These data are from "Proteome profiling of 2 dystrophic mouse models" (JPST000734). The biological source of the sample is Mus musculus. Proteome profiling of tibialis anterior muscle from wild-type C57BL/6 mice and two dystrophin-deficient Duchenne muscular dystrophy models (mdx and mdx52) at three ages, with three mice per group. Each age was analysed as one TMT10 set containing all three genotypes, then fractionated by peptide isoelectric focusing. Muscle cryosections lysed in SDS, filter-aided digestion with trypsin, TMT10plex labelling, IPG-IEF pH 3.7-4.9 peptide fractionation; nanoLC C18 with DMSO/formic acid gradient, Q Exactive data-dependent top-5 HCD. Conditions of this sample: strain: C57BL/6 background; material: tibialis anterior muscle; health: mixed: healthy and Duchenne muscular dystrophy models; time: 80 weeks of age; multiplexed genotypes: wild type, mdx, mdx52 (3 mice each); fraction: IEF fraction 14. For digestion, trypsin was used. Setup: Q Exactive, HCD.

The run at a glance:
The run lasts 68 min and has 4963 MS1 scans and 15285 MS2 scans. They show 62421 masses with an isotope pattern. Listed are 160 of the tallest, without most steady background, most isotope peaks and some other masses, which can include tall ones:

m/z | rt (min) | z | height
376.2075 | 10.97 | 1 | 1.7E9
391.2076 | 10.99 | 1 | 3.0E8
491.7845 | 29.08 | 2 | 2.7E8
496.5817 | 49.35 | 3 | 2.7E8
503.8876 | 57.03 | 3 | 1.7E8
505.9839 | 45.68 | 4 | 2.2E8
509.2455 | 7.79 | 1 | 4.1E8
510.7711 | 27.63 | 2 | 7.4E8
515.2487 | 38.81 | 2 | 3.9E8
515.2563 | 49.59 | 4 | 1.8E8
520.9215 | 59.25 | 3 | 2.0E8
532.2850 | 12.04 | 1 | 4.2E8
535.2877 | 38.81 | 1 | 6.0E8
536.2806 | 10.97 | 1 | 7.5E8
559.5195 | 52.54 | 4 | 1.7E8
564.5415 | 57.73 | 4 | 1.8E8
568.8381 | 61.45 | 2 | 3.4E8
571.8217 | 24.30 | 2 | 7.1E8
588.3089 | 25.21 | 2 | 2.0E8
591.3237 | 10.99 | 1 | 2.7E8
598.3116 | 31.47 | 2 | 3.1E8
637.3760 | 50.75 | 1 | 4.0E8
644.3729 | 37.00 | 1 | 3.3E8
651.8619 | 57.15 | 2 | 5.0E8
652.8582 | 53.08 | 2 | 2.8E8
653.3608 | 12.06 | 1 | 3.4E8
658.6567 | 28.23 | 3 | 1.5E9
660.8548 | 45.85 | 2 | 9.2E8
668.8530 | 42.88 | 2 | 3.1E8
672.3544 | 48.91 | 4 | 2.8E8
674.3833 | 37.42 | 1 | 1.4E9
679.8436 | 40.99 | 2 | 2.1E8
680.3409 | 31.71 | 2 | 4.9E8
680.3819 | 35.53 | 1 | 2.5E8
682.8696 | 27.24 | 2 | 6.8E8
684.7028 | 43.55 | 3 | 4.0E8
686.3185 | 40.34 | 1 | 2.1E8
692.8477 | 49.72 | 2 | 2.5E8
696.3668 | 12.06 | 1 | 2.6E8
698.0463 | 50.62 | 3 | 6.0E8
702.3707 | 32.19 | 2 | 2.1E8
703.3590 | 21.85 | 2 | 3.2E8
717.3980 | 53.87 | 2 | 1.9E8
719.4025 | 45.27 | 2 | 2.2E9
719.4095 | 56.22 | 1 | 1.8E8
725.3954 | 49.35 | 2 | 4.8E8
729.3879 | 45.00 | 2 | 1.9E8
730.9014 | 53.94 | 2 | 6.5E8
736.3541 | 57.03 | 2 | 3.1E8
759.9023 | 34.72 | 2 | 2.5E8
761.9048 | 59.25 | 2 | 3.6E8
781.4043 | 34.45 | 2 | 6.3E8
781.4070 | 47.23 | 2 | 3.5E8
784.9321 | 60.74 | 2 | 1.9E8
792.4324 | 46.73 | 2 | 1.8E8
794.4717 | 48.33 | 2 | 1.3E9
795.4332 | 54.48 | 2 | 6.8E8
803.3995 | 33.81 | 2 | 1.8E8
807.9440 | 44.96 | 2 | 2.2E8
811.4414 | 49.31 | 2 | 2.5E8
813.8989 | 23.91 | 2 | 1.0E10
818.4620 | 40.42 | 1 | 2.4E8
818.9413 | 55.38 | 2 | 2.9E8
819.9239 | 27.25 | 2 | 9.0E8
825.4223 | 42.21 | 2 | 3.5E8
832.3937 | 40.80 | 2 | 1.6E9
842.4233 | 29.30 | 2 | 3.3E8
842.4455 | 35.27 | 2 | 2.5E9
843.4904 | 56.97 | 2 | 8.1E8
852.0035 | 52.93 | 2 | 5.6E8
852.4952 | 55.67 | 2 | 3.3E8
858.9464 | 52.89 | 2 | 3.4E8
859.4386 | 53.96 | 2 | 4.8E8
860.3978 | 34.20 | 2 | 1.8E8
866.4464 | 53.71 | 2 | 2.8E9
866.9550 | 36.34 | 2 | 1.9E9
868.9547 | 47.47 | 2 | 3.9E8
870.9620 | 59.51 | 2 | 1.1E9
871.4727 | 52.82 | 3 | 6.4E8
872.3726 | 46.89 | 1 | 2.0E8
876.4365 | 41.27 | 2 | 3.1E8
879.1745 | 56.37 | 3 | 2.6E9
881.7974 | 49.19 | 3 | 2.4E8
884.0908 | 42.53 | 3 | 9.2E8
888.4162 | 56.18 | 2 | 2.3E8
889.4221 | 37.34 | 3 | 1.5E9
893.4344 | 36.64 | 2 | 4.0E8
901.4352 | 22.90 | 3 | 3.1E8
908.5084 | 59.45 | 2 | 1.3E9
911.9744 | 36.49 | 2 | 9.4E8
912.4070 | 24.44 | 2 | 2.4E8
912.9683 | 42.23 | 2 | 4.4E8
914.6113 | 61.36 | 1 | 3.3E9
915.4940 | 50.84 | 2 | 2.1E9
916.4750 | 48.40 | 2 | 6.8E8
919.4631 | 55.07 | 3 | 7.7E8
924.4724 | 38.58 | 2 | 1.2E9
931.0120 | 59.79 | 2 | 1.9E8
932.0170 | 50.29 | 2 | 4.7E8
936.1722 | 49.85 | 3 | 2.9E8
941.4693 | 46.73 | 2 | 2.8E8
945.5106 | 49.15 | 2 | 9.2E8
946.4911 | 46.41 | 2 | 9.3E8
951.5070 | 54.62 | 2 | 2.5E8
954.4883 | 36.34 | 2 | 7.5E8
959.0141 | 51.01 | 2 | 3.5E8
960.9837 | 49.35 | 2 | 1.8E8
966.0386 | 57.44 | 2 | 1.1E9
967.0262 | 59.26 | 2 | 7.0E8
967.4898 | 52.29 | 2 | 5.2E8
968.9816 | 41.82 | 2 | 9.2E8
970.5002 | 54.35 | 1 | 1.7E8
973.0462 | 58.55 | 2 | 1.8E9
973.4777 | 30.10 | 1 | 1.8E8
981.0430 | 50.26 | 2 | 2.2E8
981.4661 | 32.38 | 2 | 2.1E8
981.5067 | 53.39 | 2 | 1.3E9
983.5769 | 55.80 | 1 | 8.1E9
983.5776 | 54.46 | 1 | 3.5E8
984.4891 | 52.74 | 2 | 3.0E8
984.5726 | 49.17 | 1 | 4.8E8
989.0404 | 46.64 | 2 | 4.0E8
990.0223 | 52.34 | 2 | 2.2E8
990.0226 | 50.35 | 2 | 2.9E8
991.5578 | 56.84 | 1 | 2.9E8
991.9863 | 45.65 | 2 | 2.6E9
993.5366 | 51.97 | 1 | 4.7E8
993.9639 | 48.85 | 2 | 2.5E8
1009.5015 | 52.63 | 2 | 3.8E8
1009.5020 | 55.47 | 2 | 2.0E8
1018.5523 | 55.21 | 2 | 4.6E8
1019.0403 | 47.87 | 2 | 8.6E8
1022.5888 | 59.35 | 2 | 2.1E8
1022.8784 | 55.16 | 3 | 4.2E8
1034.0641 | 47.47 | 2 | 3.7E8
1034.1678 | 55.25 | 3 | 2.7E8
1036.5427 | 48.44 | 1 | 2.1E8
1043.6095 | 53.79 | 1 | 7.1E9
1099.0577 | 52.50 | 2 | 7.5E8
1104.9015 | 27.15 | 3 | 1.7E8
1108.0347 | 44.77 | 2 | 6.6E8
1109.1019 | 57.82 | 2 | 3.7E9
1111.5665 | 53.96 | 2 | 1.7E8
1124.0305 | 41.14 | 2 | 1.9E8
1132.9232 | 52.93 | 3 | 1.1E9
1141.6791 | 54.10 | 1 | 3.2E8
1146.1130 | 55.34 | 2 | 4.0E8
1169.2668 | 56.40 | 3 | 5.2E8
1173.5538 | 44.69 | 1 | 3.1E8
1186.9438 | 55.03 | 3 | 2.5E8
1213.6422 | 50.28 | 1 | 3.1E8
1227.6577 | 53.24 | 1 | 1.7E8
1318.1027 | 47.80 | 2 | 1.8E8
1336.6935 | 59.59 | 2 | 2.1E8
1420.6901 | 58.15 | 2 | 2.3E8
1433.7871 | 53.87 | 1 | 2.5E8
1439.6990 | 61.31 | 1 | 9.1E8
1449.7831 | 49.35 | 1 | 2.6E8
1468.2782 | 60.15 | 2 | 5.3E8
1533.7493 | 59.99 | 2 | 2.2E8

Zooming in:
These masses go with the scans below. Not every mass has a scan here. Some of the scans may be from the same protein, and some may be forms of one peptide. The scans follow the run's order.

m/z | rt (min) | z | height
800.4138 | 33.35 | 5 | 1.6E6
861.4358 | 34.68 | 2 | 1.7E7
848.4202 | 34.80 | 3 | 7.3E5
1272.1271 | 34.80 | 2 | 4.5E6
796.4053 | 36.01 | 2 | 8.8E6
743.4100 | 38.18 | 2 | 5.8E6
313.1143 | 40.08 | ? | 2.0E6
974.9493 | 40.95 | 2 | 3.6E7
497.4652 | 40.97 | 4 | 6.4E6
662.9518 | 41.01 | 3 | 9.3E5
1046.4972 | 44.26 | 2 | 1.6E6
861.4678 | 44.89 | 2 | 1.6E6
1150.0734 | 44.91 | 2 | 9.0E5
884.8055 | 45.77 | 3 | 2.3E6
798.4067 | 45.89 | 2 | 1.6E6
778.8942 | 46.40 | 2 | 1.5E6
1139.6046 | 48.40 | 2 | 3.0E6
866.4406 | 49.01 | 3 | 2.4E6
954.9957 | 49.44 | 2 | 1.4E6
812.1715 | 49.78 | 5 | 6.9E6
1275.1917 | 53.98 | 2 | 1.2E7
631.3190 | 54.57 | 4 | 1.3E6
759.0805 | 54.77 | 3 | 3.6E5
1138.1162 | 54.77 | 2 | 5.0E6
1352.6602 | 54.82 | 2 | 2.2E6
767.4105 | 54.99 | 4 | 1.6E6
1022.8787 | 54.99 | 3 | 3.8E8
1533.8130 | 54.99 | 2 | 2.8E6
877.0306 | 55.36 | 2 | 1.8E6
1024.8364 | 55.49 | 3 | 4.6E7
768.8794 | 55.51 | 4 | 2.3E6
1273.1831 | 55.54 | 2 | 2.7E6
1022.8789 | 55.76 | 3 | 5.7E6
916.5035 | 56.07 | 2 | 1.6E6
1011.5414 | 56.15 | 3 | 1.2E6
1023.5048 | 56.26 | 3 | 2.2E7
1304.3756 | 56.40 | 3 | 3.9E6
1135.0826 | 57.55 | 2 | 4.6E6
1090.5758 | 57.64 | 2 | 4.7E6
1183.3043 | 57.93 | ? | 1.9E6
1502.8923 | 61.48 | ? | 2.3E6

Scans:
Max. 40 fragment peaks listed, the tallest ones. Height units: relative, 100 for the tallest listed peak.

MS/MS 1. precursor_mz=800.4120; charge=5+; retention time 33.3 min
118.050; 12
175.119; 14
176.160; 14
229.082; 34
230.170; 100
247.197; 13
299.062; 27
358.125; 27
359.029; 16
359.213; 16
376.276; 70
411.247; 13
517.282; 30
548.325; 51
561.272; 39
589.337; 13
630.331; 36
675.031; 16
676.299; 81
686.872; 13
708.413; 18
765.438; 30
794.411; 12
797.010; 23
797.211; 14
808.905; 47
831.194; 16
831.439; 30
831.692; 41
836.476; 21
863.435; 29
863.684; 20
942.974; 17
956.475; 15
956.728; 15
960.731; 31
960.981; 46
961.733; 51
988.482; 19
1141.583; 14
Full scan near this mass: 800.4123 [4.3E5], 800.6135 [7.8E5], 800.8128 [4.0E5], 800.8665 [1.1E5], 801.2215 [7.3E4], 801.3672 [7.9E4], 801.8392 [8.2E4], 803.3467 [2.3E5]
Sequences that fit: {"[+229.1629]-ESDDK[+229.1629]PEIEDVGSDEEEEEK[+229.1629]K[+229.1629]DGDK[+229.1629] picked at isotope +1": 0.99}
Ions assigned:
tag ion	230.170
b1	359.213
y1	376.276
b5^2+	517.282
y3	548.325
b3	561.272
b7^2+	630.331
y11^3+	675.031
b4	676.299
b8^2+	686.872
y15^3+	794.411
b10^2+	808.905
y19^3+	956.475
y14^2+	1141.583

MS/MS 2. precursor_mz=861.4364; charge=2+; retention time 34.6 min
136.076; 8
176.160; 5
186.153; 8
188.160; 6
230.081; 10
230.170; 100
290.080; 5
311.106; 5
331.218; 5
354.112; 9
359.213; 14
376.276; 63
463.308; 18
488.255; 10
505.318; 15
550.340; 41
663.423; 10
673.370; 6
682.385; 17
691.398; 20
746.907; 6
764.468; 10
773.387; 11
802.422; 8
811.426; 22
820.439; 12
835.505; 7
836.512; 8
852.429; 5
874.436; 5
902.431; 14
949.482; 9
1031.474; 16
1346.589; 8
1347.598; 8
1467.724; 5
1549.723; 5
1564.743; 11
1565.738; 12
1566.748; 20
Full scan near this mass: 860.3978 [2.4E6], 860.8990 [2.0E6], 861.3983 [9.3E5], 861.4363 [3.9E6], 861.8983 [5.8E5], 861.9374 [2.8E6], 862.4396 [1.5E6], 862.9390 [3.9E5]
Sequences that fit: {"[+229.1629]-EEGK[+100.0160]EEWEK[+229.1629]": 0.90}
Ions assigned:
tag ion	230.170
a1	331.218
b1	359.213
y1	376.276
b2	488.255
y2	505.318
y3	691.398
b4	773.387
y4-H2O	802.422
y4	820.439
prec-H2O^2+	852.429
a5	874.436
b5	902.431
y5	949.482
b6	1031.474
b8	1346.589
b8 iso1	1347.598

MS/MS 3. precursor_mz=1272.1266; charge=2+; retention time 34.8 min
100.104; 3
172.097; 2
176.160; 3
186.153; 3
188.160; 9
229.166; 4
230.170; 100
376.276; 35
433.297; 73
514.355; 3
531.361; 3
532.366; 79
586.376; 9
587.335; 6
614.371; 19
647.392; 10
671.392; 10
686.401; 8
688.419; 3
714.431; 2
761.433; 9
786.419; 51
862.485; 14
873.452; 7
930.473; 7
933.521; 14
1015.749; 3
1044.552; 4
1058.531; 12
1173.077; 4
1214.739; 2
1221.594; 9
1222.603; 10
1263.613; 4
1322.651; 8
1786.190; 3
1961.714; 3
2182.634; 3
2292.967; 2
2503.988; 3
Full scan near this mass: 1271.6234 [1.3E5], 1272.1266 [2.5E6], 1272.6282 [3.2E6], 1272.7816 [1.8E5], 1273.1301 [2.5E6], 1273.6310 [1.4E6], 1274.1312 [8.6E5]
Sequences that fit: {"[+229.1629]-VGK[+100.0160]GDSGQYTC[+57.0215]QATNDVGK[+229.1629]": 0.90}
Ions assigned:
tag ion	230.170
y1	376.276
y2	433.297
y3-H2O	514.355
y3	532.366
a3	586.376
b3	614.371
y4	647.392
b4	671.392
y5	761.433
b5	786.419
y6	862.485
b6	873.452
b7	930.473
y7	933.521
y8-NH3	1044.552
b8	1058.531
b9	1221.594
b9 iso1	1222.603
prec-NH3^2+	1263.613
b10	1322.651

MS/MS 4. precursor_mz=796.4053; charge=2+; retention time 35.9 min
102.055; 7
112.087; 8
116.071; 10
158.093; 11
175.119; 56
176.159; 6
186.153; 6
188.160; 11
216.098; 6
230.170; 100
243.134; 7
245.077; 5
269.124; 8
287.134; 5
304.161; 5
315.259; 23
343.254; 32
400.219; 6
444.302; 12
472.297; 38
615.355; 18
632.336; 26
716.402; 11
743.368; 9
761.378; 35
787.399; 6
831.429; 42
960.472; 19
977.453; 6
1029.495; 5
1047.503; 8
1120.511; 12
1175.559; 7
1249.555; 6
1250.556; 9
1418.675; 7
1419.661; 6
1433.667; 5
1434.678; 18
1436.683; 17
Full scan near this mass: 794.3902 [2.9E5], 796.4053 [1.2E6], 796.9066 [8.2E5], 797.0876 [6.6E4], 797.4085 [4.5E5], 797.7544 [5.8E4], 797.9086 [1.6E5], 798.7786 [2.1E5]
Sequences that fit: {"[+229.1629]-LEE[+14.0157]TDESQLER": 0.90}
Ions assigned:
immonium E	102.055
immonium R-NH3	112.087
y1-NH3	158.093
y1	175.119
int SQ	216.098
tag ion	230.170
int LE	243.134
int DE	245.077
y2-NH3	287.134
y2	304.161
a1	315.259
b1	343.254
y3-NH3	400.219
a2	444.302
b2	472.297
b3	615.355
y5	632.336
b4	716.402
y6-H2O	743.368
y6	761.378
prec-H2O^2+	787.399
b5	831.429
b6	960.472
y8	977.453
b7-H2O	1029.495
b7	1047.503
y9	1120.511
b8	1175.559
y10	1249.555
y10 iso1	1250.556

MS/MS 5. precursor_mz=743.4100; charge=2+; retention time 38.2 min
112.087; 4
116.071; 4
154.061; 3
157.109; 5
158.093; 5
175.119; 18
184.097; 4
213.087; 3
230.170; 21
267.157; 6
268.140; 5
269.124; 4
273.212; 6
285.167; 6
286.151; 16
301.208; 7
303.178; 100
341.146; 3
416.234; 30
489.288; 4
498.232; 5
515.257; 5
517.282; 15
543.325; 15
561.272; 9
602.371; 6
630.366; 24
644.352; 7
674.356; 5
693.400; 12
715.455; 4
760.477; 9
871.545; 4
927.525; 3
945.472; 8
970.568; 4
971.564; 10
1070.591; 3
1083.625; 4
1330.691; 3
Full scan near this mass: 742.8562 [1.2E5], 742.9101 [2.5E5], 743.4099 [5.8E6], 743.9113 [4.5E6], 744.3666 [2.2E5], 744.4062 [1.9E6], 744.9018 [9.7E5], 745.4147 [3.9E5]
Sequences that fit: {"[+229.1629]-ADTLLK[+100.0160]PDQR": 0.90}
Ions assigned:
immonium R-NH3	112.087
y1-H2O	157.109
y1-NH3	158.093
y1	175.119
int PD	213.087
tag ion	230.170
a1	273.212
y2-H2O	285.167
y2-NH3	286.151
b1	301.208
y2	303.178
int PDQ	341.146
b2	416.234
a3	489.288
y4-NH3	498.232
y4	515.257
b3	517.282
a4	602.371
b4	630.366
b6	971.564
y8	1070.591

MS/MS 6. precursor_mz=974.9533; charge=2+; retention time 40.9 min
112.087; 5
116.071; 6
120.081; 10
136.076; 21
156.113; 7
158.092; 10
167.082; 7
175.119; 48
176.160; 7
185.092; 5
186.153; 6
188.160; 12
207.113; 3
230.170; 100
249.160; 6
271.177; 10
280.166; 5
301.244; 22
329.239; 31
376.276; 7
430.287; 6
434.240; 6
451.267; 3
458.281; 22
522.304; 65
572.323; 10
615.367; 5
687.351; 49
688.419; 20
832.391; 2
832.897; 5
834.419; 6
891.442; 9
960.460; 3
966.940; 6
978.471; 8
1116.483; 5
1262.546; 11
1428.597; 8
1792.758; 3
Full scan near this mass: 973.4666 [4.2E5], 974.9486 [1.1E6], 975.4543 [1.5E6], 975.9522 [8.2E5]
Sequences that fit: {"[+229.1629]-VENDFGSSSC[+57.0215]DAYLR": 0.99}
Ions assigned:
immonium R-NH3	112.087
immonium F	120.081
immonium Y	136.076
y1-NH3	158.092
y1	175.119
tag ion	230.170
y2-NH3	271.177
a1	301.244
b1	329.239
a2	430.287
y3-NH3	434.240
y3	451.267
b2	458.281
y4	522.304
b3	572.323
b4	687.351
b5	834.419
b6	891.442
b7-H2O	960.460
b7	978.471
y11	1262.546

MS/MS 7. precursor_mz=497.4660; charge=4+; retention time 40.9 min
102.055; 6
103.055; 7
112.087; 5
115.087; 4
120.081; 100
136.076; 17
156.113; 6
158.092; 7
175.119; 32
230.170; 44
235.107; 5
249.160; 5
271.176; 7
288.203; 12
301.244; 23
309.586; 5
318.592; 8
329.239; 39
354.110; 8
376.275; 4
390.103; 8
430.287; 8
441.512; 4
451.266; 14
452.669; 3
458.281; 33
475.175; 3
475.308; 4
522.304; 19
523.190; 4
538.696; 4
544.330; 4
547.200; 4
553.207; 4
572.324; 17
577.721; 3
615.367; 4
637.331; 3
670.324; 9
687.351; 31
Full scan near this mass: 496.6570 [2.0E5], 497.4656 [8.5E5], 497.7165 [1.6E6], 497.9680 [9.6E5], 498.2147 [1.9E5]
Compared with scan 6, the neutral mass is about 37.94 Da heavier. Shared peaks include scan 6's b1, b2, b3, b4, y1, y3 and y4.
Sequences that fit: {"[+229.1629]-VENDFGSSSC[+57.0215]DAYLR, carrying a calcium ion in place of two protons (+37.947 Da) at an undetermined site": 0.90}
Ions assigned:
immonium E	102.055
immonium R-NH3	112.087
immonium F	120.081
immonium Y	136.076
y1-NH3	158.092
y1	175.119
tag ion	230.170
int AY	235.107
y2-NH3	271.176
y2	288.203
a1	301.244
b1	329.239
a2	430.287
y3	451.266
y7-H2O^2+	452.669
b2	458.281
y4	522.304
a3	544.330
b3	572.324
b4-NH3	670.324
b4	687.351

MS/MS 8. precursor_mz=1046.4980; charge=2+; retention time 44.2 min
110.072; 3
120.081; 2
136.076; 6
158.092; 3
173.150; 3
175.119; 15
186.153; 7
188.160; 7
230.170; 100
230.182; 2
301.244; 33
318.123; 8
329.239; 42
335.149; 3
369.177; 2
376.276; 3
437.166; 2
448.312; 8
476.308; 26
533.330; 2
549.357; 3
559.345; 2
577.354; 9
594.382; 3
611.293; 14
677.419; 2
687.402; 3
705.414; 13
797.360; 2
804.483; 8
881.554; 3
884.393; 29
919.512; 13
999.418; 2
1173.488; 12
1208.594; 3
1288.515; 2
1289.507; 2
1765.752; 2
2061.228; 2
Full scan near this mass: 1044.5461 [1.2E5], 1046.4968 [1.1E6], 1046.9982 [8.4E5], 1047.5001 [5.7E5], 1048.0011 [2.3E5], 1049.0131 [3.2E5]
Sequences that fit: {"[+229.1629]-VFTQVDSSDSGEYIC[+57.0215]R": 0.99}
Ions assigned:
immonium F	120.081
immonium Y	136.076
y1-NH3	158.092
y1	175.119
tag ion	230.170
a1	301.244
y2-NH3	318.123
b1	329.239
y2	335.149
int SGEY	437.166
a2	448.312
b2	476.308
a3	549.357
b3-H2O	559.345
b3	577.354
y4	611.293
a4	677.419
b4-H2O	687.402
b4	705.414
y6	797.360
b5	804.483
y7	884.393
b6	919.512
y8	999.418
y10	1173.488
b9	1208.594
y11	1288.515
y11 iso1	1289.507

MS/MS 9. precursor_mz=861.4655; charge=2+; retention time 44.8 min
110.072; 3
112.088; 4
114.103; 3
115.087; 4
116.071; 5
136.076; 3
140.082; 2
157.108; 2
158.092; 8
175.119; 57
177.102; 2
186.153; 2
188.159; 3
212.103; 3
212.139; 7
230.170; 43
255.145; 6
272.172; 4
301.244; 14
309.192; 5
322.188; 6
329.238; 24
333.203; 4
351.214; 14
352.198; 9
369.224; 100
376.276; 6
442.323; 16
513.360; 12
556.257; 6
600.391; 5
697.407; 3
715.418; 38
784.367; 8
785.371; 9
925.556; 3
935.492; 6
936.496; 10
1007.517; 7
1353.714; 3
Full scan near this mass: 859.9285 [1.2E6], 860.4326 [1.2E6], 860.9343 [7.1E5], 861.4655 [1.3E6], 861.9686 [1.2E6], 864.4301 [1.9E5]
Sequences that fit: {"[+229.1629]-VLASDPLSEPDPPR": 0.99}
Ions assigned:
immonium R-NH3	112.088
y1-H2O	157.108
y1-NH3	158.092
y1	175.119
tag ion	230.170
y2-NH3	255.145
y2	272.172
a1	301.244
b1	329.238
y3-H2O	351.214
y3-NH3	352.198
y3	369.224
b2	442.323
b3	513.360
b4	600.391
b5-H2O	697.407
b5	715.418
b7	925.556
y9	1007.517
b11	1353.714

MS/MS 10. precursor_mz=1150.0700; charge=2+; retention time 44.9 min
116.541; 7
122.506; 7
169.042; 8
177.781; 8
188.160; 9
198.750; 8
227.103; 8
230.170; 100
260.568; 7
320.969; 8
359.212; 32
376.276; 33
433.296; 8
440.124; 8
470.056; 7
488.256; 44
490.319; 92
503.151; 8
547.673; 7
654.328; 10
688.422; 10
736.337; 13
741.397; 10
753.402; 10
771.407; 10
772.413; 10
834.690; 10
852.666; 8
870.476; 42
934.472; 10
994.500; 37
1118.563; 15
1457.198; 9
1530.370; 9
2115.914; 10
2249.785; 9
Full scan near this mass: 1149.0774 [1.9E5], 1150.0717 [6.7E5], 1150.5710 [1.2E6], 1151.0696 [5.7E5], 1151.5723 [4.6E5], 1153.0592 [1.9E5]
Sequences that fit: {"[+229.1629]-EEM[+15.9949]TVVWNAPEYDGGK[+229.1629]": 0.99}
Ions assigned:
int PE	227.103
tag ion	230.170
b1	359.212
y1	376.276
y2	433.296
b2	488.256
y3	490.319
b4	736.337
b5-CH4SO	771.407
b6-CH4SO	870.476
b6	934.472
y7	994.500

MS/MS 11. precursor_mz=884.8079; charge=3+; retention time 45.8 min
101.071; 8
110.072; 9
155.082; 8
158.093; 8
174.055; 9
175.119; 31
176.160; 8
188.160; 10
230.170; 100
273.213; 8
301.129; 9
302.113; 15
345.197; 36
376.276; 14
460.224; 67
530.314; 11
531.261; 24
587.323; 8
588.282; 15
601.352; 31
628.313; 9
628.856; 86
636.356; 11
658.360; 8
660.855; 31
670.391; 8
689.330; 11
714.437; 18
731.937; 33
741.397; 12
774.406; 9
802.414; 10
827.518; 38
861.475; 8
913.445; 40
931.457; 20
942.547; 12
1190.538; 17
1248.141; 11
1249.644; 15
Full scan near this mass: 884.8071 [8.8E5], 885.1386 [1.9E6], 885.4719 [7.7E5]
Sequences that fit: {"[+229.1629]-DDQTLESGDK[+229.1629]YDIIAD[-18.0106]GK[+229.1629]": 0.85, "anything else": 0.15}
Ions assigned:
immonium Q	101.071
tag ion	230.170
b1	345.197
y1	376.276
b2	460.224
y3	530.314
b3	588.282
y4	601.352
int DK[+229.1629]Y	636.356
b4	689.330
y5	714.437
y9^2+	731.937
b10^2+	774.406
b5	802.414
y6	827.518
y12^2+	861.475
b12^2+	913.445
b6	931.457
y7	942.547
b9	1190.538

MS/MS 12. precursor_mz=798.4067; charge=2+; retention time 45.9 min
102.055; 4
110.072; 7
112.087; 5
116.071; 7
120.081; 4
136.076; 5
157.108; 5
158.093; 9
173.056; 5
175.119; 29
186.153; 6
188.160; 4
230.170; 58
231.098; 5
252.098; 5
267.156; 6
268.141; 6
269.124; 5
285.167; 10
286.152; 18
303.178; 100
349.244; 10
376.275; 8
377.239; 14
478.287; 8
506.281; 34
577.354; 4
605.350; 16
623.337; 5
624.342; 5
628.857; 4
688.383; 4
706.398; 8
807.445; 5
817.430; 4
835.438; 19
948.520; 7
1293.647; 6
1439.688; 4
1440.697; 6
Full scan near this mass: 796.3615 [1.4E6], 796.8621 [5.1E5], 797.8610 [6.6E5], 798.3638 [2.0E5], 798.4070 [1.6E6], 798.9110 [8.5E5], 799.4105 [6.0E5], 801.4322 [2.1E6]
Sequences that fit: {"[+229.1629]-FEVTELTEDQR": 0.99}
Ions assigned:
immonium E	102.055
immonium R-NH3	112.087
immonium F	120.081
y1-H2O	157.108
y1-NH3	158.093
y1	175.119
tag ion	230.170
int TE	231.098
y2-H2O	285.167
y2-NH3	286.152
y2	303.178
a1	349.244
b1	377.239
a2	478.287
b2	506.281
a3	577.354
b3	605.350
b4-H2O	688.383
b4	706.398
a5	807.445
b5-H2O	817.430
b5	835.438
b6	948.520
b9	1293.647

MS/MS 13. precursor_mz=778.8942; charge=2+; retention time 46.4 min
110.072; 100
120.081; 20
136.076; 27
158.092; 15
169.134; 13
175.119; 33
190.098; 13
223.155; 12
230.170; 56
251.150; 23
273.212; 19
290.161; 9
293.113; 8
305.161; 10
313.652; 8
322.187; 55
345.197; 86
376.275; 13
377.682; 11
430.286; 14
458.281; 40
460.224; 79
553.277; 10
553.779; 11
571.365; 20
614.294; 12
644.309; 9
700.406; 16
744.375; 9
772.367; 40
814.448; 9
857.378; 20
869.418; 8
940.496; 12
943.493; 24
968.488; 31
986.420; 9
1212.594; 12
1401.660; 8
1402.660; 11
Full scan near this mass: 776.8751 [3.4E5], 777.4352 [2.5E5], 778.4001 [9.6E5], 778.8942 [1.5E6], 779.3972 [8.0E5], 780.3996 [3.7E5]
Sequences that fit: {"[+229.1629]-DLIEGGEYEFR": 0.99}
Ions assigned:
immonium F	120.081
immonium Y	136.076
y1-NH3	158.092
y1	175.119
tag ion	230.170
int EY	293.113
y2-NH3	305.161
y2	322.187
b1	345.197
a2	430.286
b2	458.281
b3	571.365
y4	614.294
b4	700.406
b6	814.448
y7	857.378
b7	943.493
y8	986.420
y10	1212.594

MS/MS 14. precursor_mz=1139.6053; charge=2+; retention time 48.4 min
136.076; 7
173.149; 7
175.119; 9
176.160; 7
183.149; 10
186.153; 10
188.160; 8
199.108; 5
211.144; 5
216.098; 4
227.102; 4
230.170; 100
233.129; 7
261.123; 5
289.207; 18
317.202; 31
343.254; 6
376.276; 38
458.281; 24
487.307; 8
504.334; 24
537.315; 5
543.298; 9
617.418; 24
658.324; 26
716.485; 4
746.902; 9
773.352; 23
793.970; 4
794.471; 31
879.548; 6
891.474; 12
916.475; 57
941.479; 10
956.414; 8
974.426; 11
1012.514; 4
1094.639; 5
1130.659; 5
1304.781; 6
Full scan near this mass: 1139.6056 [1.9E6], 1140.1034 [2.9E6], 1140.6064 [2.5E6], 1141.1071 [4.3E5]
Sequences that fit: {"[+229.1629]-SPEDDGGSPITNYVIQK[+229.1629]": 0.99}
Ions assigned:
immonium Y	136.076
int PI-CO	183.149
int PE-CO	199.108
int PI	211.144
int TN	216.098
int PE	227.102
tag ion	230.170
a1	289.207
b1	317.202
y1	376.276
y2-NH3	487.307
y2	504.334
b3	543.298
y3	617.418
b4	658.324
y4	716.485
b5	773.352
y5	879.548
b8-H2O	956.414
b8	974.426
y7	1094.639
y9	1304.781

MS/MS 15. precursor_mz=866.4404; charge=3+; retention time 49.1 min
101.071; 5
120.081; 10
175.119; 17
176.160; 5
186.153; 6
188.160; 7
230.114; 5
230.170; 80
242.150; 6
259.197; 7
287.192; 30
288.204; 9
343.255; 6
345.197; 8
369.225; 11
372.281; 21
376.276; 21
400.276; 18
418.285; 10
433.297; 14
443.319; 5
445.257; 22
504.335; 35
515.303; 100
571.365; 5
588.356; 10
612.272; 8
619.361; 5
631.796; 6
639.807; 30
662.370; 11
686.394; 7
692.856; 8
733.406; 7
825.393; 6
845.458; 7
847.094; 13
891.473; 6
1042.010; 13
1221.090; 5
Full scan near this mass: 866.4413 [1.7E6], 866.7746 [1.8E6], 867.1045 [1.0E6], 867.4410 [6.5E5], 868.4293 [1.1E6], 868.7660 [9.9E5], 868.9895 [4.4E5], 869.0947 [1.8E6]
Sequences that fit: {"[+229.1629]-GIN[+0.9840]FTQLSIDNC[+57.0215]DRNDAGK[+229.1629]": 0.99}
Ions assigned:
immonium Q	101.071
immonium F	120.081
int TQ	230.114
tag ion	230.170
int QL	242.150
a1	259.197
b1	287.192
a2	372.281
y1	376.276
b2	400.276
y2	433.297
y6^2+	445.257
y3	504.335
b3	515.303
y4	619.361
y9^2+	639.807
b4	662.370
y5	733.406
b6	891.473
y16^2+	1042.010

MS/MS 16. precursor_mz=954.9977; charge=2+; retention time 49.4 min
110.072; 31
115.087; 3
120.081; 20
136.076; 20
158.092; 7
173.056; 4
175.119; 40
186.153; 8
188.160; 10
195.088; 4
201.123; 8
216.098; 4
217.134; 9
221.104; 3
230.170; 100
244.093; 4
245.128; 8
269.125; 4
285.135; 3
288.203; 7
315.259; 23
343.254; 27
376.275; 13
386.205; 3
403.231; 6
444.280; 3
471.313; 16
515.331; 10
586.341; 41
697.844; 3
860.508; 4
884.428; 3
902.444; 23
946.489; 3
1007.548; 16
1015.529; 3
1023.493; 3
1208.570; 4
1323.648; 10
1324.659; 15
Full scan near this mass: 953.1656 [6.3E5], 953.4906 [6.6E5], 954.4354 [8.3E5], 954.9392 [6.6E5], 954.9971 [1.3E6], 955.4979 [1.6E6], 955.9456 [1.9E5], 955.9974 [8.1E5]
Sequences that fit: {"[+229.1629]-LQDGGSDITNYIVER": 0.99}
Ions assigned:
immonium Y	136.076
y1-NH3	158.092
int DG	173.056
y1	175.119
int TN	216.098
tag ion	230.170
int QD	244.093
a1	315.259
b1	343.254
y3-NH3	386.205
y3	403.231
b2	471.313
b3	586.341
b7-H2O	884.428
b7	902.444
prec-NH3^2+	946.489
y8	1007.548
b8	1015.529
y12	1323.648
y12 iso1	1324.659

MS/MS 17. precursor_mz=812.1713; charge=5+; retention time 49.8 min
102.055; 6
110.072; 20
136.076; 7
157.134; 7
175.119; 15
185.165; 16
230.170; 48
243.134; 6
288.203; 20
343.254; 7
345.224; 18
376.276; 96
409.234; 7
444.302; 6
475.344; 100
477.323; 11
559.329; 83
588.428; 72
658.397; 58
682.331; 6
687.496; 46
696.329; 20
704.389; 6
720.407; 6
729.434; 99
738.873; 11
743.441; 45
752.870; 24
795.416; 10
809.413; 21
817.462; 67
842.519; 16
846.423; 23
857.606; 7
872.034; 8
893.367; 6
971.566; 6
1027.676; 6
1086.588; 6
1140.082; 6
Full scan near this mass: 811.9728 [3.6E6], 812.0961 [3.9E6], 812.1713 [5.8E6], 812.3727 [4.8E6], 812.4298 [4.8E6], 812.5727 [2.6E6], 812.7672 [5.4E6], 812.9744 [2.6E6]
Sequences that fit: {"[+229.1629]-LTDVAIEDSGEYMC[+57.0215]EAQNEAGSDHC[+57.0215]TGIVIVK[+100.0160]ES": 0.40, "anything else": 0.60}
Ions assigned:
immonium E	102.055
immonium H	110.072
immonium Y	136.076
tag ion	230.170
b1	343.254
b2	444.302
b3	559.329
b4	658.397
b5	729.434
b6	842.519
b7	971.566
b8	1086.588

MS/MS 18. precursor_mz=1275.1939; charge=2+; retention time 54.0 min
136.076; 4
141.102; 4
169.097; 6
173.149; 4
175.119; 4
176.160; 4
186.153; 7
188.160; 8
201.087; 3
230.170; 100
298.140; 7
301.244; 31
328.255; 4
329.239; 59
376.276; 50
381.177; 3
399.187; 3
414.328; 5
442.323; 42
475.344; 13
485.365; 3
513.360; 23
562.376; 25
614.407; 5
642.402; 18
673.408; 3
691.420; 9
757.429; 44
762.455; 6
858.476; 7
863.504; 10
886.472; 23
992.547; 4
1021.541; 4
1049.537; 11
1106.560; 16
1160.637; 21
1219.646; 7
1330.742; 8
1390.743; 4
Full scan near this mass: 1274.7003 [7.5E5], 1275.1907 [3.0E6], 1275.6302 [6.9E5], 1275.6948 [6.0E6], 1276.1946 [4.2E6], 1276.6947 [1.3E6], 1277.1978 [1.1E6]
Sequences that fit: {"[+229.1629]-VLAEN[+0.9840]EYGIGLPAETAESVK[+229.1629]": 0.99}
Ions assigned:
immonium Y	136.076
int PA-CO	141.102
int PA	169.097
int AE	201.087
tag ion	230.170
int PAE	298.140
a1	301.244
b1	329.239
y1	376.276
int PAET	399.187
a2	414.328
b2	442.323
y2	475.344
a3	485.365
b3	513.360
y3	562.376
a4	614.407
b4	642.402
y4-H2O	673.408
y4	691.420
b5	757.429
y5	762.455
a6	858.476
y6	863.504
b6	886.472
y7	992.547
a7	1021.541
b7	1049.537
b8	1106.560
y9	1160.637
b9	1219.646
y11	1330.742

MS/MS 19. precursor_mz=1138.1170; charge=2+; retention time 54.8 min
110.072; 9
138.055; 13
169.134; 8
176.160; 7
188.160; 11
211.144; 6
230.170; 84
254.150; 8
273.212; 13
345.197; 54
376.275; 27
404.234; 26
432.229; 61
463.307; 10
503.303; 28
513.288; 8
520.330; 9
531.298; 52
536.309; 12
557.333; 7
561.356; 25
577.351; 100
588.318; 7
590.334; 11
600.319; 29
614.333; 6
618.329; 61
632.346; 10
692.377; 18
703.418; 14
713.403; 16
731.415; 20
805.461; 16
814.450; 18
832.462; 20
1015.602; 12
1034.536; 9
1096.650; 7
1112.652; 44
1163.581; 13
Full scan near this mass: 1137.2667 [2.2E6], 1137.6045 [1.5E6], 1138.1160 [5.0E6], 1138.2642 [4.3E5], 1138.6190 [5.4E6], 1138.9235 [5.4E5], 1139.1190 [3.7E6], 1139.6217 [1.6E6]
Sequences that fit: {"[+229.1629]-DSVSITW[+15.9949]EPPLLDGGSK[+229.1629]": 0.90}
Ions assigned:
int PL	211.144
tag ion	230.170
b1	345.197
y1	376.275
a2	404.234
b2	432.229
y2	463.307
a3	503.303
b3-H2O	513.288
y3	520.330
b3	531.298
int PPLLD	536.309
y4	577.351
a4	590.334
b4-H2O	600.319
b4	618.329
y5	692.377
a5	703.418
b5-H2O	713.403
b5	731.415
y6	805.461
b6-H2O	814.450
b6	832.462
y8	1015.602
b7	1034.536
y9	1112.652
b8	1163.581

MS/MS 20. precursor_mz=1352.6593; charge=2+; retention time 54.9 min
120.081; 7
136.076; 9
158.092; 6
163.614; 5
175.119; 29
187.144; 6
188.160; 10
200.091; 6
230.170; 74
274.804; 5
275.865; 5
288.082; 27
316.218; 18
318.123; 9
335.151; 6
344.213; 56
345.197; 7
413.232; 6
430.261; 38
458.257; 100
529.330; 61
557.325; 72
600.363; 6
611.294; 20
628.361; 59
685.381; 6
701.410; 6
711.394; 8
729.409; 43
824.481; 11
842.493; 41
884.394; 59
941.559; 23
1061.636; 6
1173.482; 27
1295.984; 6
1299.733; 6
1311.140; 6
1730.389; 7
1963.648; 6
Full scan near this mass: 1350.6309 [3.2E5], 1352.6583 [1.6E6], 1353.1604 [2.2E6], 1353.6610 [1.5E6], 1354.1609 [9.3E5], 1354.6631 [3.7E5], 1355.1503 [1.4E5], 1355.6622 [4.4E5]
Relative to scan 8, the neutral mass is about 612.32 Da heavier. Recurring here: that scan's y1, y2, y4, y7 and y10. Shifted by that mass: scan 8's b1 to 941.559 (b7 here).
Sequences that fit: {"[+229.1629]-NNVATLVFTQVDSSDSGEYIC[+57.0215]R": 0.99}
Ions assigned:
immonium F	120.081
immonium Y	136.076
y1-NH3	158.092
y1	175.119
tag ion	230.170
a1	316.218
y2-NH3	318.123
y2	335.151
b1	344.213
a2	430.261
b2	458.257
a3	529.330
b3	557.325
a4	600.363
y4	611.294
b4	628.361
a5	701.410
b5-H2O	711.394
b5	729.409
b6-H2O	824.481
b6	842.493
y7	884.394
b7	941.559
y10	1173.482
b10-H2O	1299.733

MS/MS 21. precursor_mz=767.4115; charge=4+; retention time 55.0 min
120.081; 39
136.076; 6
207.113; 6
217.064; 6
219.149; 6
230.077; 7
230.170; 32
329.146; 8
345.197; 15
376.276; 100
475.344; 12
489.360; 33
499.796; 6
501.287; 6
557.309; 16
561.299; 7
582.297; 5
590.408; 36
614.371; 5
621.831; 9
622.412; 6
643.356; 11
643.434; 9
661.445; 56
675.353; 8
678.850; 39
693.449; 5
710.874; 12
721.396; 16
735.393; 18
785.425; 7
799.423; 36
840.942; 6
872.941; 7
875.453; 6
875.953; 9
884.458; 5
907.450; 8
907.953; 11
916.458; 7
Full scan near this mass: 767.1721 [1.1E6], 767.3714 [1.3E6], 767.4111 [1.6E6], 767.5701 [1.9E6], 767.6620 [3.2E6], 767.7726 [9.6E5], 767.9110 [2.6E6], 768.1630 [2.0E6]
Sequences that fit: {"[+229.1629]-DGVLLRDDENLQM[+15.9949]SFVDNVATLK[+229.1629]": 0.99}
Ions assigned:
immonium F	120.081
int DN	230.077
tag ion	230.170
int VDN	329.146
b1	345.197
y1	376.276
y2	489.360
b7^2+	499.796
b3	501.287
b8^2+	557.309
y3	590.408
b4	614.371
b9^2+	621.831
y4-H2O	643.434
y4	661.445
b10^2+	678.850
b11^2+	735.393
b12^2+	799.423
b13^2+	872.941
b14-H2O^2+	907.450
b14-H2O^2+ iso1	907.953
b14^2+	916.458

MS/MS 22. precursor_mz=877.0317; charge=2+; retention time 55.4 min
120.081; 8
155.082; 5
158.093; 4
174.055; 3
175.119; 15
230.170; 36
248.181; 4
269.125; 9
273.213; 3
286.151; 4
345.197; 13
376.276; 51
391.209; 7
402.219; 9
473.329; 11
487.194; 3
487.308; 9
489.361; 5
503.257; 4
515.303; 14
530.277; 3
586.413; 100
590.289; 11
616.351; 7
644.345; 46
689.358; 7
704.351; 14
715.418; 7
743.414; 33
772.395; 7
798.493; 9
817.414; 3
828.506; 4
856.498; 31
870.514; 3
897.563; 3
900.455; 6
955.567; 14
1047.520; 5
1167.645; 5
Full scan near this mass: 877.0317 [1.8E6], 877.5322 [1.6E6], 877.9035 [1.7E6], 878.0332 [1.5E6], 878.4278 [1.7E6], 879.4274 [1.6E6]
Sequences that fit: {"[+229.1629]-DGLEVIVPN[+0.9840]PIK[+229.1629]": 0.95}
Ions assigned:
tag ion	230.170
b1	345.197
y1	376.276
b2	402.219
a3	487.308
y2	489.361
b3	515.303
y3	586.413
a4	616.351
b4	644.345
a5	715.418
b5	743.414
y5	798.493
a6	828.506
b6	856.498
y6	897.563
b7	955.567
b9	1167.645

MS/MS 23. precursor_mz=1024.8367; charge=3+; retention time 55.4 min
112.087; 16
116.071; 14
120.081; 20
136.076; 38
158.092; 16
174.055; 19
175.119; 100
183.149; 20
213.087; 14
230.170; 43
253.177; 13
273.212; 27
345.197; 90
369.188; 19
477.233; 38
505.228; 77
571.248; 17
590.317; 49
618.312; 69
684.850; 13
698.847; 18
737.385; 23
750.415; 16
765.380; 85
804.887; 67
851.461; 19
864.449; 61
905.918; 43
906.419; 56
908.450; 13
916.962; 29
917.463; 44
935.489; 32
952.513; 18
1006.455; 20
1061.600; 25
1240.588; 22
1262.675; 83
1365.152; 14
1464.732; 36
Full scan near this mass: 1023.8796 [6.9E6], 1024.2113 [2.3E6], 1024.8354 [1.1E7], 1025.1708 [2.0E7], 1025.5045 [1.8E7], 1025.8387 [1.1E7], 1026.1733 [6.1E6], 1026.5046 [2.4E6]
Sequences that fit: {"[+229.1629]-DC[+57.0215]IFVAW[+3.9949]DRPDSDGGSPITGYLIER": 0.90}
Ions assigned:
immonium R-NH3	112.087
immonium F	120.081
immonium Y	136.076
y1-NH3	158.092
y1	175.119
int PD	213.087
tag ion	230.170
b1	345.197
int DRP	369.188
a2	477.233
b2	505.228
a3	590.317
b3	618.312
b9^2+	698.847
a4	737.385
y6	750.415
b4	765.380
b11^2+	804.887
y7	851.461
b5	864.449
b13^2+	905.918
b13^2+ iso1	906.419
y17-NH3^2+	908.450
y17^2+	916.962
y17^2+ iso1	917.463
b6	935.489
b16^2+	1006.455
y9	1061.600
b8	1240.588
y12	1262.675
y14	1464.732

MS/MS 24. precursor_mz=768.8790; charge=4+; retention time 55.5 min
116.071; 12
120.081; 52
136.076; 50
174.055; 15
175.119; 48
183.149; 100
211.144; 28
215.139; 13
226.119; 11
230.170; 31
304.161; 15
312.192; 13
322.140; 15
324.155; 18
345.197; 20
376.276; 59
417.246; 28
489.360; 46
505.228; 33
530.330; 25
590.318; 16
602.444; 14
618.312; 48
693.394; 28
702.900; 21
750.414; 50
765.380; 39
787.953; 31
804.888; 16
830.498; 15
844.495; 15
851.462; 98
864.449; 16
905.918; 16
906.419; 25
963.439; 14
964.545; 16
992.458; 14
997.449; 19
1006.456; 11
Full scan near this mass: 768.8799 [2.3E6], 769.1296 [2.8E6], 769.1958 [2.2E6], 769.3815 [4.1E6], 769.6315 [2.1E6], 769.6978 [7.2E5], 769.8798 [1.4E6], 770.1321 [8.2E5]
The same neutral mass as scan 23, at another charge and at about the same time. The peaks in common include scan 23's b4, b5, b11^2+, b13^2+, b16^2+, y1, y6 and y7.
Sequences that fit: {"[+229.1629]-DC[+57.0215]IFVAW[+3.9949]DRPDSDGGSPITGYLIER": 0.80, "anything else": 0.20}
Ions assigned:
immonium F	120.081
immonium Y	136.076
y1	175.119
int PI-CO	183.149
int PI	211.144
int IT	215.139
tag ion	230.170
y2	304.161
int PIT	312.192
int TGY	322.140
b1	345.197
y3	417.246
b2	505.228
y4	530.330
a3	590.318
b3	618.312
y5	693.394
y6	750.414
b4	765.380
b11^2+	804.888
y7	851.462
b5	864.449
b13^2+	905.918
b13^2+ iso1	906.419
y8	964.545
b16-H2O^2+	997.449
b16^2+	1006.456

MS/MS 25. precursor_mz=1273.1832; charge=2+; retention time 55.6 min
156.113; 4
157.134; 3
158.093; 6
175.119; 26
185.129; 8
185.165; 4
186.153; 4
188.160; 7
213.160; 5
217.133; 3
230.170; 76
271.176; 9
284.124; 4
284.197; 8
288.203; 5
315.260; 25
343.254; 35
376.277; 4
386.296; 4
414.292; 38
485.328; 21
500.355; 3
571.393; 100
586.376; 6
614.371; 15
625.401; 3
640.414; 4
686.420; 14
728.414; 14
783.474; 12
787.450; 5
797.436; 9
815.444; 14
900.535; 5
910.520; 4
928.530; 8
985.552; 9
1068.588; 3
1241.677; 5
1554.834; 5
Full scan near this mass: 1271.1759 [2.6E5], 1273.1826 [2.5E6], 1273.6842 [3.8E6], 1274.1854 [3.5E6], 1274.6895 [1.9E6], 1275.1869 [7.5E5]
Sequences that fit: {"[+229.1629]-IAAENSIGM[+15.9949]GPFVETPN[+0.9840]ALVIR": 0.95}
Ions assigned:
int AL-CO	157.134
y1-NH3	158.093
y1	175.119
int AL	185.129
int LV-CO	185.165
int LV	213.160
tag ion	230.170
y2-NH3	271.176
int PN[+0.9840]A	284.124
int ALV	284.197
y2	288.203
a1	315.260
b1	343.254
a2	386.296
b2	414.292
b3	485.328
y4	500.355
y5	571.393
a4	586.376
b4	614.371
y6	686.420
b5	728.414
y7	783.474
a6	787.450
b6-H2O	797.436
b6	815.444
a7	900.535
b7-H2O	910.520
b7	928.530
b8	985.552
b9-CH4SO	1068.588

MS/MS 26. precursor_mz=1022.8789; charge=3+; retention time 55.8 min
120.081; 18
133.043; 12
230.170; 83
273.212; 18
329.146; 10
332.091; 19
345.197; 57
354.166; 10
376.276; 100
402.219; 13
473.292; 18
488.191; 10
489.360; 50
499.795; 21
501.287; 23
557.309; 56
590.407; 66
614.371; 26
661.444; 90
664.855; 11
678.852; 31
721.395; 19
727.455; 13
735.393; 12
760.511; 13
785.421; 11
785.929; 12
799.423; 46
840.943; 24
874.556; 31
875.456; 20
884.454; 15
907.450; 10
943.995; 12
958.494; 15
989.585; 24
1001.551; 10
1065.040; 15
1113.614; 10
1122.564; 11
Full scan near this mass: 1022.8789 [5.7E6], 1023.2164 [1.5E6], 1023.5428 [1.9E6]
Same neutral mass as scan 21, at another charge. The peaks in common include scan 21's b8^2+, b10^2+, b11^2+, b12^2+, y1, y2, y3 and y4.
Sequences that fit: {"[+229.1629]-DGVLLRDDENLQM[+15.9949]SFVDNVATLK[+229.1629]": 0.99}
Ions assigned:
immonium F	120.081
tag ion	230.170
int VDN	329.146
b1	345.197
y1	376.276
b2	402.219
a3	473.292
y2	489.360
b7^2+	499.795
b3	501.287
b8^2+	557.309
y3	590.407
b4	614.371
y4	661.444
b10^2+	678.852
b5	727.455
b11^2+	735.393
y5	760.511
b12^2+	799.423
y6	874.556
b14-H2O^2+	907.450
y7	989.585
prec-CH4SO^3+	1001.551
b8	1113.614

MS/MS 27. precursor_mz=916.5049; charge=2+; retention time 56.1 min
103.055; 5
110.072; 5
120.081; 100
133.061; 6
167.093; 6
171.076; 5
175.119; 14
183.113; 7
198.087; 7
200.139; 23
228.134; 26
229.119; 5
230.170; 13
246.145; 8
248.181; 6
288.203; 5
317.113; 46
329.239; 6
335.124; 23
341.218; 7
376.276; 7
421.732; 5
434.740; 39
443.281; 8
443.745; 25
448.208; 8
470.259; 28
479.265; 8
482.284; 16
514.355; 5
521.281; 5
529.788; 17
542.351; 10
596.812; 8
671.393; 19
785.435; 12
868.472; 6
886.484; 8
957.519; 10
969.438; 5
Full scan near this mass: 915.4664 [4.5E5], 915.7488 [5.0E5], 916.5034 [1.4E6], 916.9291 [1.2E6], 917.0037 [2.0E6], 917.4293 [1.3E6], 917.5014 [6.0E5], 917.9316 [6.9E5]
Sequences that fit: {"[+229.1629]-VNVENTATSTILNIN": 0.99}
Ions assigned:
y1	133.061
y2-H2O	228.134
y2-NH3	229.119
tag ion	230.170
y2	246.145
b1	329.239
b2	443.281
a3	514.355
b3	542.351
b4	671.393
b5	785.435
b6-H2O	868.472
b6	886.484
b7	957.519

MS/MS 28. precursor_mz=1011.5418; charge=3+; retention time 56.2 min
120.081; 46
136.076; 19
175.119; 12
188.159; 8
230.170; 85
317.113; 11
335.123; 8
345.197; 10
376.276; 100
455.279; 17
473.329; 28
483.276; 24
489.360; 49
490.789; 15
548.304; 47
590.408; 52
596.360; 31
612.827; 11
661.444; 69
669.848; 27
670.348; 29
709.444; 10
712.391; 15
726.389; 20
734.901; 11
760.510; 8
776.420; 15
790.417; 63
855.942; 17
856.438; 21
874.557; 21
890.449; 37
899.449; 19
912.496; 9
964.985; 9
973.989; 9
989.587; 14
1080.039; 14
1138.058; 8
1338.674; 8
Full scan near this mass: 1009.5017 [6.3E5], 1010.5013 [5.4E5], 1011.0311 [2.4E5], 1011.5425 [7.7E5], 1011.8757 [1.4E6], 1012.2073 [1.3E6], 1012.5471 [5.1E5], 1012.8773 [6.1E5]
Against scan 26, the neutral mass is about 34.01 Da lighter. Recurring here: scan 26's y1, y2, y3, y4, y5, y6 and y7.
Sequences that fit: {"[+229.1629]-D[-18.0106]GVLLRDDENLQMSFVDNVATLK[+229.1629]": 0.50, "anything else": 0.50}
Ions assigned:
immonium F	120.081
tag ion	230.170
y1	376.276
a3	455.279
b3	483.276
y2	489.360
b7^2+	490.789
b8^2+	548.304
y3	590.408
b4	596.360
b9^2+	612.827
y4	661.444
b10^2+	669.848
b10^2+ iso1	670.348
b5	709.444
b11^2+	726.389
y5	760.510
b12^2+	790.417
b13^2+	855.942
b13^2+ iso1	856.438
y6	874.557
b14-H2O^2+	890.449
b14^2+	899.449
y7	989.587
b17^2+	1080.039
b10	1338.674

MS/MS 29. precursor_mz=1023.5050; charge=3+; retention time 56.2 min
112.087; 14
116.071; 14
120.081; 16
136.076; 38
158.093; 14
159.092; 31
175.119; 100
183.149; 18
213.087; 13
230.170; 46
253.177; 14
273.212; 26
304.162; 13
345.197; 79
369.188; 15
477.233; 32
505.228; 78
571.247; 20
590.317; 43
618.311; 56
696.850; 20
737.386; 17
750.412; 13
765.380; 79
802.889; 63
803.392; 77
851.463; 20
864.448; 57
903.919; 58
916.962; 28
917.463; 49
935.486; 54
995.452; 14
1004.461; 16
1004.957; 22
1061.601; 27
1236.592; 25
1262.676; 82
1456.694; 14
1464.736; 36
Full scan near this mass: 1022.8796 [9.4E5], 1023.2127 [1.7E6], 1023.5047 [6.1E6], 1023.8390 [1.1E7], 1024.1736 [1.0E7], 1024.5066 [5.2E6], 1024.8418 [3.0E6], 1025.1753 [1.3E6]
Compared with scan 23, this peptide measures about 4.00 Da lighter. The peaks in common include scan 23's b6, y1, y6, y7, y9, y12, y14 and y17^2+. Moved by the same mass, divided by the ion's charge: that scan's b8 to 1236.592, b9^2+ to 696.850, b11^2+ to 802.889, b13^2+ to 903.919, b16^2+ to 1004.461.
Sequences that fit: {"[+229.1629]-DC[+57.0215]IFVAWDRPDSDGGSPITGYLIER": 0.99}
Ions assigned:
immonium R-NH3	112.087
immonium F	120.081
immonium Y	136.076
y1-NH3	158.093
immonium W	159.092
y1	175.119
int PD	213.087
tag ion	230.170
y2	304.162
b1	345.197
int DRP	369.188
a2	477.233
b2	505.228
a3	590.317
b3	618.311
b9^2+	696.850
a4	737.386
y6	750.412
b4	765.380
b11^2+	802.889
b11^2+ iso1	803.392
y7	851.463
b5	864.448
b13^2+	903.919
y17^2+	916.962
y17^2+ iso1	917.463
b6	935.486
b16-H2O^2+	995.452
b16^2+	1004.461
b16^2+ iso1	1004.957
y9	1061.601
b8	1236.592
y12	1262.676
y14	1464.736

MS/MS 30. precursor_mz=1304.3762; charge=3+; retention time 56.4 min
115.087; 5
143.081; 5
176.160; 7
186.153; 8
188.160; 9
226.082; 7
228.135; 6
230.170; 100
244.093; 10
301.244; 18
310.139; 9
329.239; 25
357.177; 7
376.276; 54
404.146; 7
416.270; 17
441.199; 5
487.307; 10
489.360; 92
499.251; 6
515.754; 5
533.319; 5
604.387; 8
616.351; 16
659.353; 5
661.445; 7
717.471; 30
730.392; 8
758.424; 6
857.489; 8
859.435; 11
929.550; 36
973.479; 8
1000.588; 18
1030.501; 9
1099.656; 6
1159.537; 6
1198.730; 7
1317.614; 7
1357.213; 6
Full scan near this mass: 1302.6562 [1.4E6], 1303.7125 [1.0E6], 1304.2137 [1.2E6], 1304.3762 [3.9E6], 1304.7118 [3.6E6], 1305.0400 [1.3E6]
Sequences that fit: unassigned

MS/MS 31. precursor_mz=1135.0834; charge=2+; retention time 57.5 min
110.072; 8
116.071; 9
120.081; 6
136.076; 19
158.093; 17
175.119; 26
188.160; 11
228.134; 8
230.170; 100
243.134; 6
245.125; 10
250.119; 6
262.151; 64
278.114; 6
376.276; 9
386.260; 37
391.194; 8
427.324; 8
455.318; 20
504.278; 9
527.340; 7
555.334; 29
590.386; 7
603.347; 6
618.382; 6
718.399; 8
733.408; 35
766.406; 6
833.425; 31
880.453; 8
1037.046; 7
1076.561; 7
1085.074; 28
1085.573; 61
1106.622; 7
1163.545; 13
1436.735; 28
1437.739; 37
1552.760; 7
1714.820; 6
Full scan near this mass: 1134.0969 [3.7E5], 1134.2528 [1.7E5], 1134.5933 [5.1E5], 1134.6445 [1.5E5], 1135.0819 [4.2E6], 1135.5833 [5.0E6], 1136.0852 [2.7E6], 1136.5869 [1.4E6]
Sequences that fit: {"[+229.1629]-PK[+100.0160]YDGGSEIINYVLESR": 0.90}
Ions assigned:
immonium Y	136.076
y1-NH3	158.093
y1	175.119
int IN	228.134
tag ion	230.170
int EI	243.134
y2-NH3	245.125
int NY-CO	250.119
y2	262.151
int NY	278.114
y3	391.194
y4	504.278
a2	527.340
b2	555.334
y5	603.347
b3	718.399
y6	766.406
b4	833.425
y7	880.453
y9	1106.622
b8	1163.545
y13	1436.735
y13 iso1	1437.739
y15	1714.820

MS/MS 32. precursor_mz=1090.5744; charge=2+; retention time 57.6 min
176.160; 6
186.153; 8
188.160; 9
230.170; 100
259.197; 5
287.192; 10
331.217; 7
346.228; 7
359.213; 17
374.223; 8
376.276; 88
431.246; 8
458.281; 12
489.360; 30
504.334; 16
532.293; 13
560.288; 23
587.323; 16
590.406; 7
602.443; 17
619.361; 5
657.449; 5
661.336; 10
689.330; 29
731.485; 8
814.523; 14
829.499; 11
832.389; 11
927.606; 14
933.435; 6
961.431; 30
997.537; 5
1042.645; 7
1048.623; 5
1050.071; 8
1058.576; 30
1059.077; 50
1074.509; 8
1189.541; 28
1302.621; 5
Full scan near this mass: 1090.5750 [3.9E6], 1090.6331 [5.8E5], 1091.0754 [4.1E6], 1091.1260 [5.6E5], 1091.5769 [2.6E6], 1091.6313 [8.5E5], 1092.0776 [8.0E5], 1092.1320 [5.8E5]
Sequences that fit: {"[+229.1629]-GSGEEE[+14.0157]EIDIM[+15.9949]ELLK[+229.1629]": 0.85, "anything else": 0.15}
Ions assigned:
tag ion	230.170
a1	259.197
b1	287.192
a2	346.228
b2	374.223
y1	376.276
b3	431.246
y2	489.360
a4	532.293
b4	560.288
y3	602.443
a5	661.336
b5	689.330
y4	731.485
y5-CH4SO	814.523
b6	832.389
y6-CH4SO	927.606
a7	933.435
b7	961.431
prec-CH4SO^2+	1058.576
prec-CH4SO^2+ iso1	1059.077
b8	1074.509
b9	1189.541
b10	1302.621

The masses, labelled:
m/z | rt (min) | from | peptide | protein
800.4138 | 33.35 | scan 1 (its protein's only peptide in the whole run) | [+229.1629]-ESDDK[+229.1629]PEIEDVGSDEEEEEK[+229.1629]K[+229.1629]DGDK[+229.1629] picked at isotope +1 | Hsp90aa1 (rests on one peptide)
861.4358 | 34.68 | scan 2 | [+229.1629]-EEGK[+100.0160]EEWEK[+229.1629] | Ttn
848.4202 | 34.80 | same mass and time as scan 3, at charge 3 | [+229.1629]-VGK[+100.0160]GDSGQYTC[+57.0215]QATNDVGK[+229.1629] | Ttn
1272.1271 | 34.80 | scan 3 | [+229.1629]-VGK[+100.0160]GDSGQYTC[+57.0215]QATNDVGK[+229.1629] | Ttn
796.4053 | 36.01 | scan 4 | [+229.1629]-LEE[+14.0157]TDESQLER | Ttn
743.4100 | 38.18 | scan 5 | [+229.1629]-ADTLLK[+100.0160]PDQR | Ttn
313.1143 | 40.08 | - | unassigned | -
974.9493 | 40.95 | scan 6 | [+229.1629]-VENDFGSSSC[+57.0215]DAYLR | Ttn
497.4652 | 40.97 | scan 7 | [+229.1629]-VENDFGSSSC[+57.0215]DAYLR + a calcium ion in place of two protons (+37.947 Da) (site open) | Ttn
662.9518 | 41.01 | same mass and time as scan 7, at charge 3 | [+229.1629]-VENDFGSSSC[+57.0215]DAYLR with a calcium ion in place of two protons (+37.947 Da); the site is not settled | Ttn
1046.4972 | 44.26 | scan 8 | [+229.1629]-VFTQVDSSDSGEYIC[+57.0215]R | Ttn
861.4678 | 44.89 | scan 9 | [+229.1629]-VLASDPLSEPDPPR | Ttn
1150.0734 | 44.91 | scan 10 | [+229.1629]-EEM[+15.9949]TVVWNAPEYDGGK[+229.1629] | Ttn
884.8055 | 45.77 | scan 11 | [+229.1629]-DDQTLESGDK[+229.1629]YDIIAD[-18.0106]GK[+229.1629] | Ttn
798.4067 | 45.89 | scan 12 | [+229.1629]-FEVTELTEDQR | Ttn
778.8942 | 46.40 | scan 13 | [+229.1629]-DLIEGGEYEFR | Ttn
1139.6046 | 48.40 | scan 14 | [+229.1629]-SPEDDGGSPITNYVIQK[+229.1629] | Ttn
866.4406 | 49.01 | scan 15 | [+229.1629]-GIN[+0.9840]FTQLSIDNC[+57.0215]DRNDAGK[+229.1629] | Ttn
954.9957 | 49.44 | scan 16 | [+229.1629]-LQDGGSDITNYIVER | Ttn
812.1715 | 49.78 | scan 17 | [+229.1629]-LTDVAIEDSGEYMC[+57.0215]EAQNEAGSDHC[+57.0215]TGIVIVK[+100.0160]ES (only a guess) | Ttn, if the peptide is right
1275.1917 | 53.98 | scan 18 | [+229.1629]-VLAEN[+0.9840]EYGIGLPAETAESVK[+229.1629] | Ttn
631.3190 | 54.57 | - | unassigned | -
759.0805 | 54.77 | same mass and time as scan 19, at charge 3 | [+229.1629]-DSVSITW[+15.9949]EPPLLDGGSK[+229.1629] | Ttn
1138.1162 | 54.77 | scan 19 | [+229.1629]-DSVSITW[+15.9949]EPPLLDGGSK[+229.1629] | Ttn
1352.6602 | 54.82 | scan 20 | [+229.1629]-NNVATLVFTQVDSSDSGEYIC[+57.0215]R | Ttn
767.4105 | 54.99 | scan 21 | [+229.1629]-DGVLLRDDENLQM[+15.9949]SFVDNVATLK[+229.1629] | Ttn
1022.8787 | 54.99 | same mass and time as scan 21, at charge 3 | [+229.1629]-DGVLLRDDENLQM[+15.9949]SFVDNVATLK[+229.1629] | Ttn
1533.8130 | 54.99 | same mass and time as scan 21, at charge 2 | [+229.1629]-DGVLLRDDENLQM[+15.9949]SFVDNVATLK[+229.1629] | Ttn
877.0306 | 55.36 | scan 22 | [+229.1629]-DGLEVIVPN[+0.9840]PIK[+229.1629] | Ttn
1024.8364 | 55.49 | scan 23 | [+229.1629]-DC[+57.0215]IFVAW[+3.9949]DRPDSDGGSPITGYLIER | Ttn
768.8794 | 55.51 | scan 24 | [+229.1629]-DC[+57.0215]IFVAW[+3.9949]DRPDSDGGSPITGYLIER (uncertain) | Ttn, if the peptide is right
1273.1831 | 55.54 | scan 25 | [+229.1629]-IAAENSIGM[+15.9949]GPFVETPN[+0.9840]ALVIR | Ttn
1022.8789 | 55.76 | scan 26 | [+229.1629]-DGVLLRDDENLQM[+15.9949]SFVDNVATLK[+229.1629] | Ttn
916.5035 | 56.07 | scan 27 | [+229.1629]-VNVENTATSTILNIN | Ttn
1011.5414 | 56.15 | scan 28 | [+229.1629]-D[-18.0106]GVLLRDDENLQMSFVDNVATLK[+229.1629] (uncertain) | Ttn, if the peptide is right
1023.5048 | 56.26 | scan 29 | [+229.1629]-DC[+57.0215]IFVAWDRPDSDGGSPITGYLIER | Ttn
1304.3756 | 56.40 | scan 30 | unassigned | -
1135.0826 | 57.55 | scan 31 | [+229.1629]-PK[+100.0160]YDGGSEIINYVLESR | Ttn
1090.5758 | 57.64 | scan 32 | [+229.1629]-GSGEEE[+14.0157]EIDIM[+15.9949]ELLK[+229.1629] | Ttn
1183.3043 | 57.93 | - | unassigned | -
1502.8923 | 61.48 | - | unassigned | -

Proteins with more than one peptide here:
- Scans 2, 3, 4, 5, 6, 7, 8, 9, 10, 11, 12, 13, 14, 15, 16, 18, 19, 20, 21, 22, 23, 25, 26, 27, 29, 31 and 32: 24 peptides of Titin (Ttn, A2ASS6). These scans cover residues 1449-1459, 6103-6117, 7099-7121, 7221-7239, 8901-8922, 9458-9472, 14376-14393, 15191-15202, 15516-15525, 17869-17879, 18250-18258, 18428-18444, 18479-18500, 18529-18545, 20199-20214, 20579-20592, 20895-20919, 22901-22915, 23814-23833, 24451-24465, 24837-24853, 25863-25881 and 27533-27543 of its 35213 residues. Scans 17, 24 and 28 may belong here too.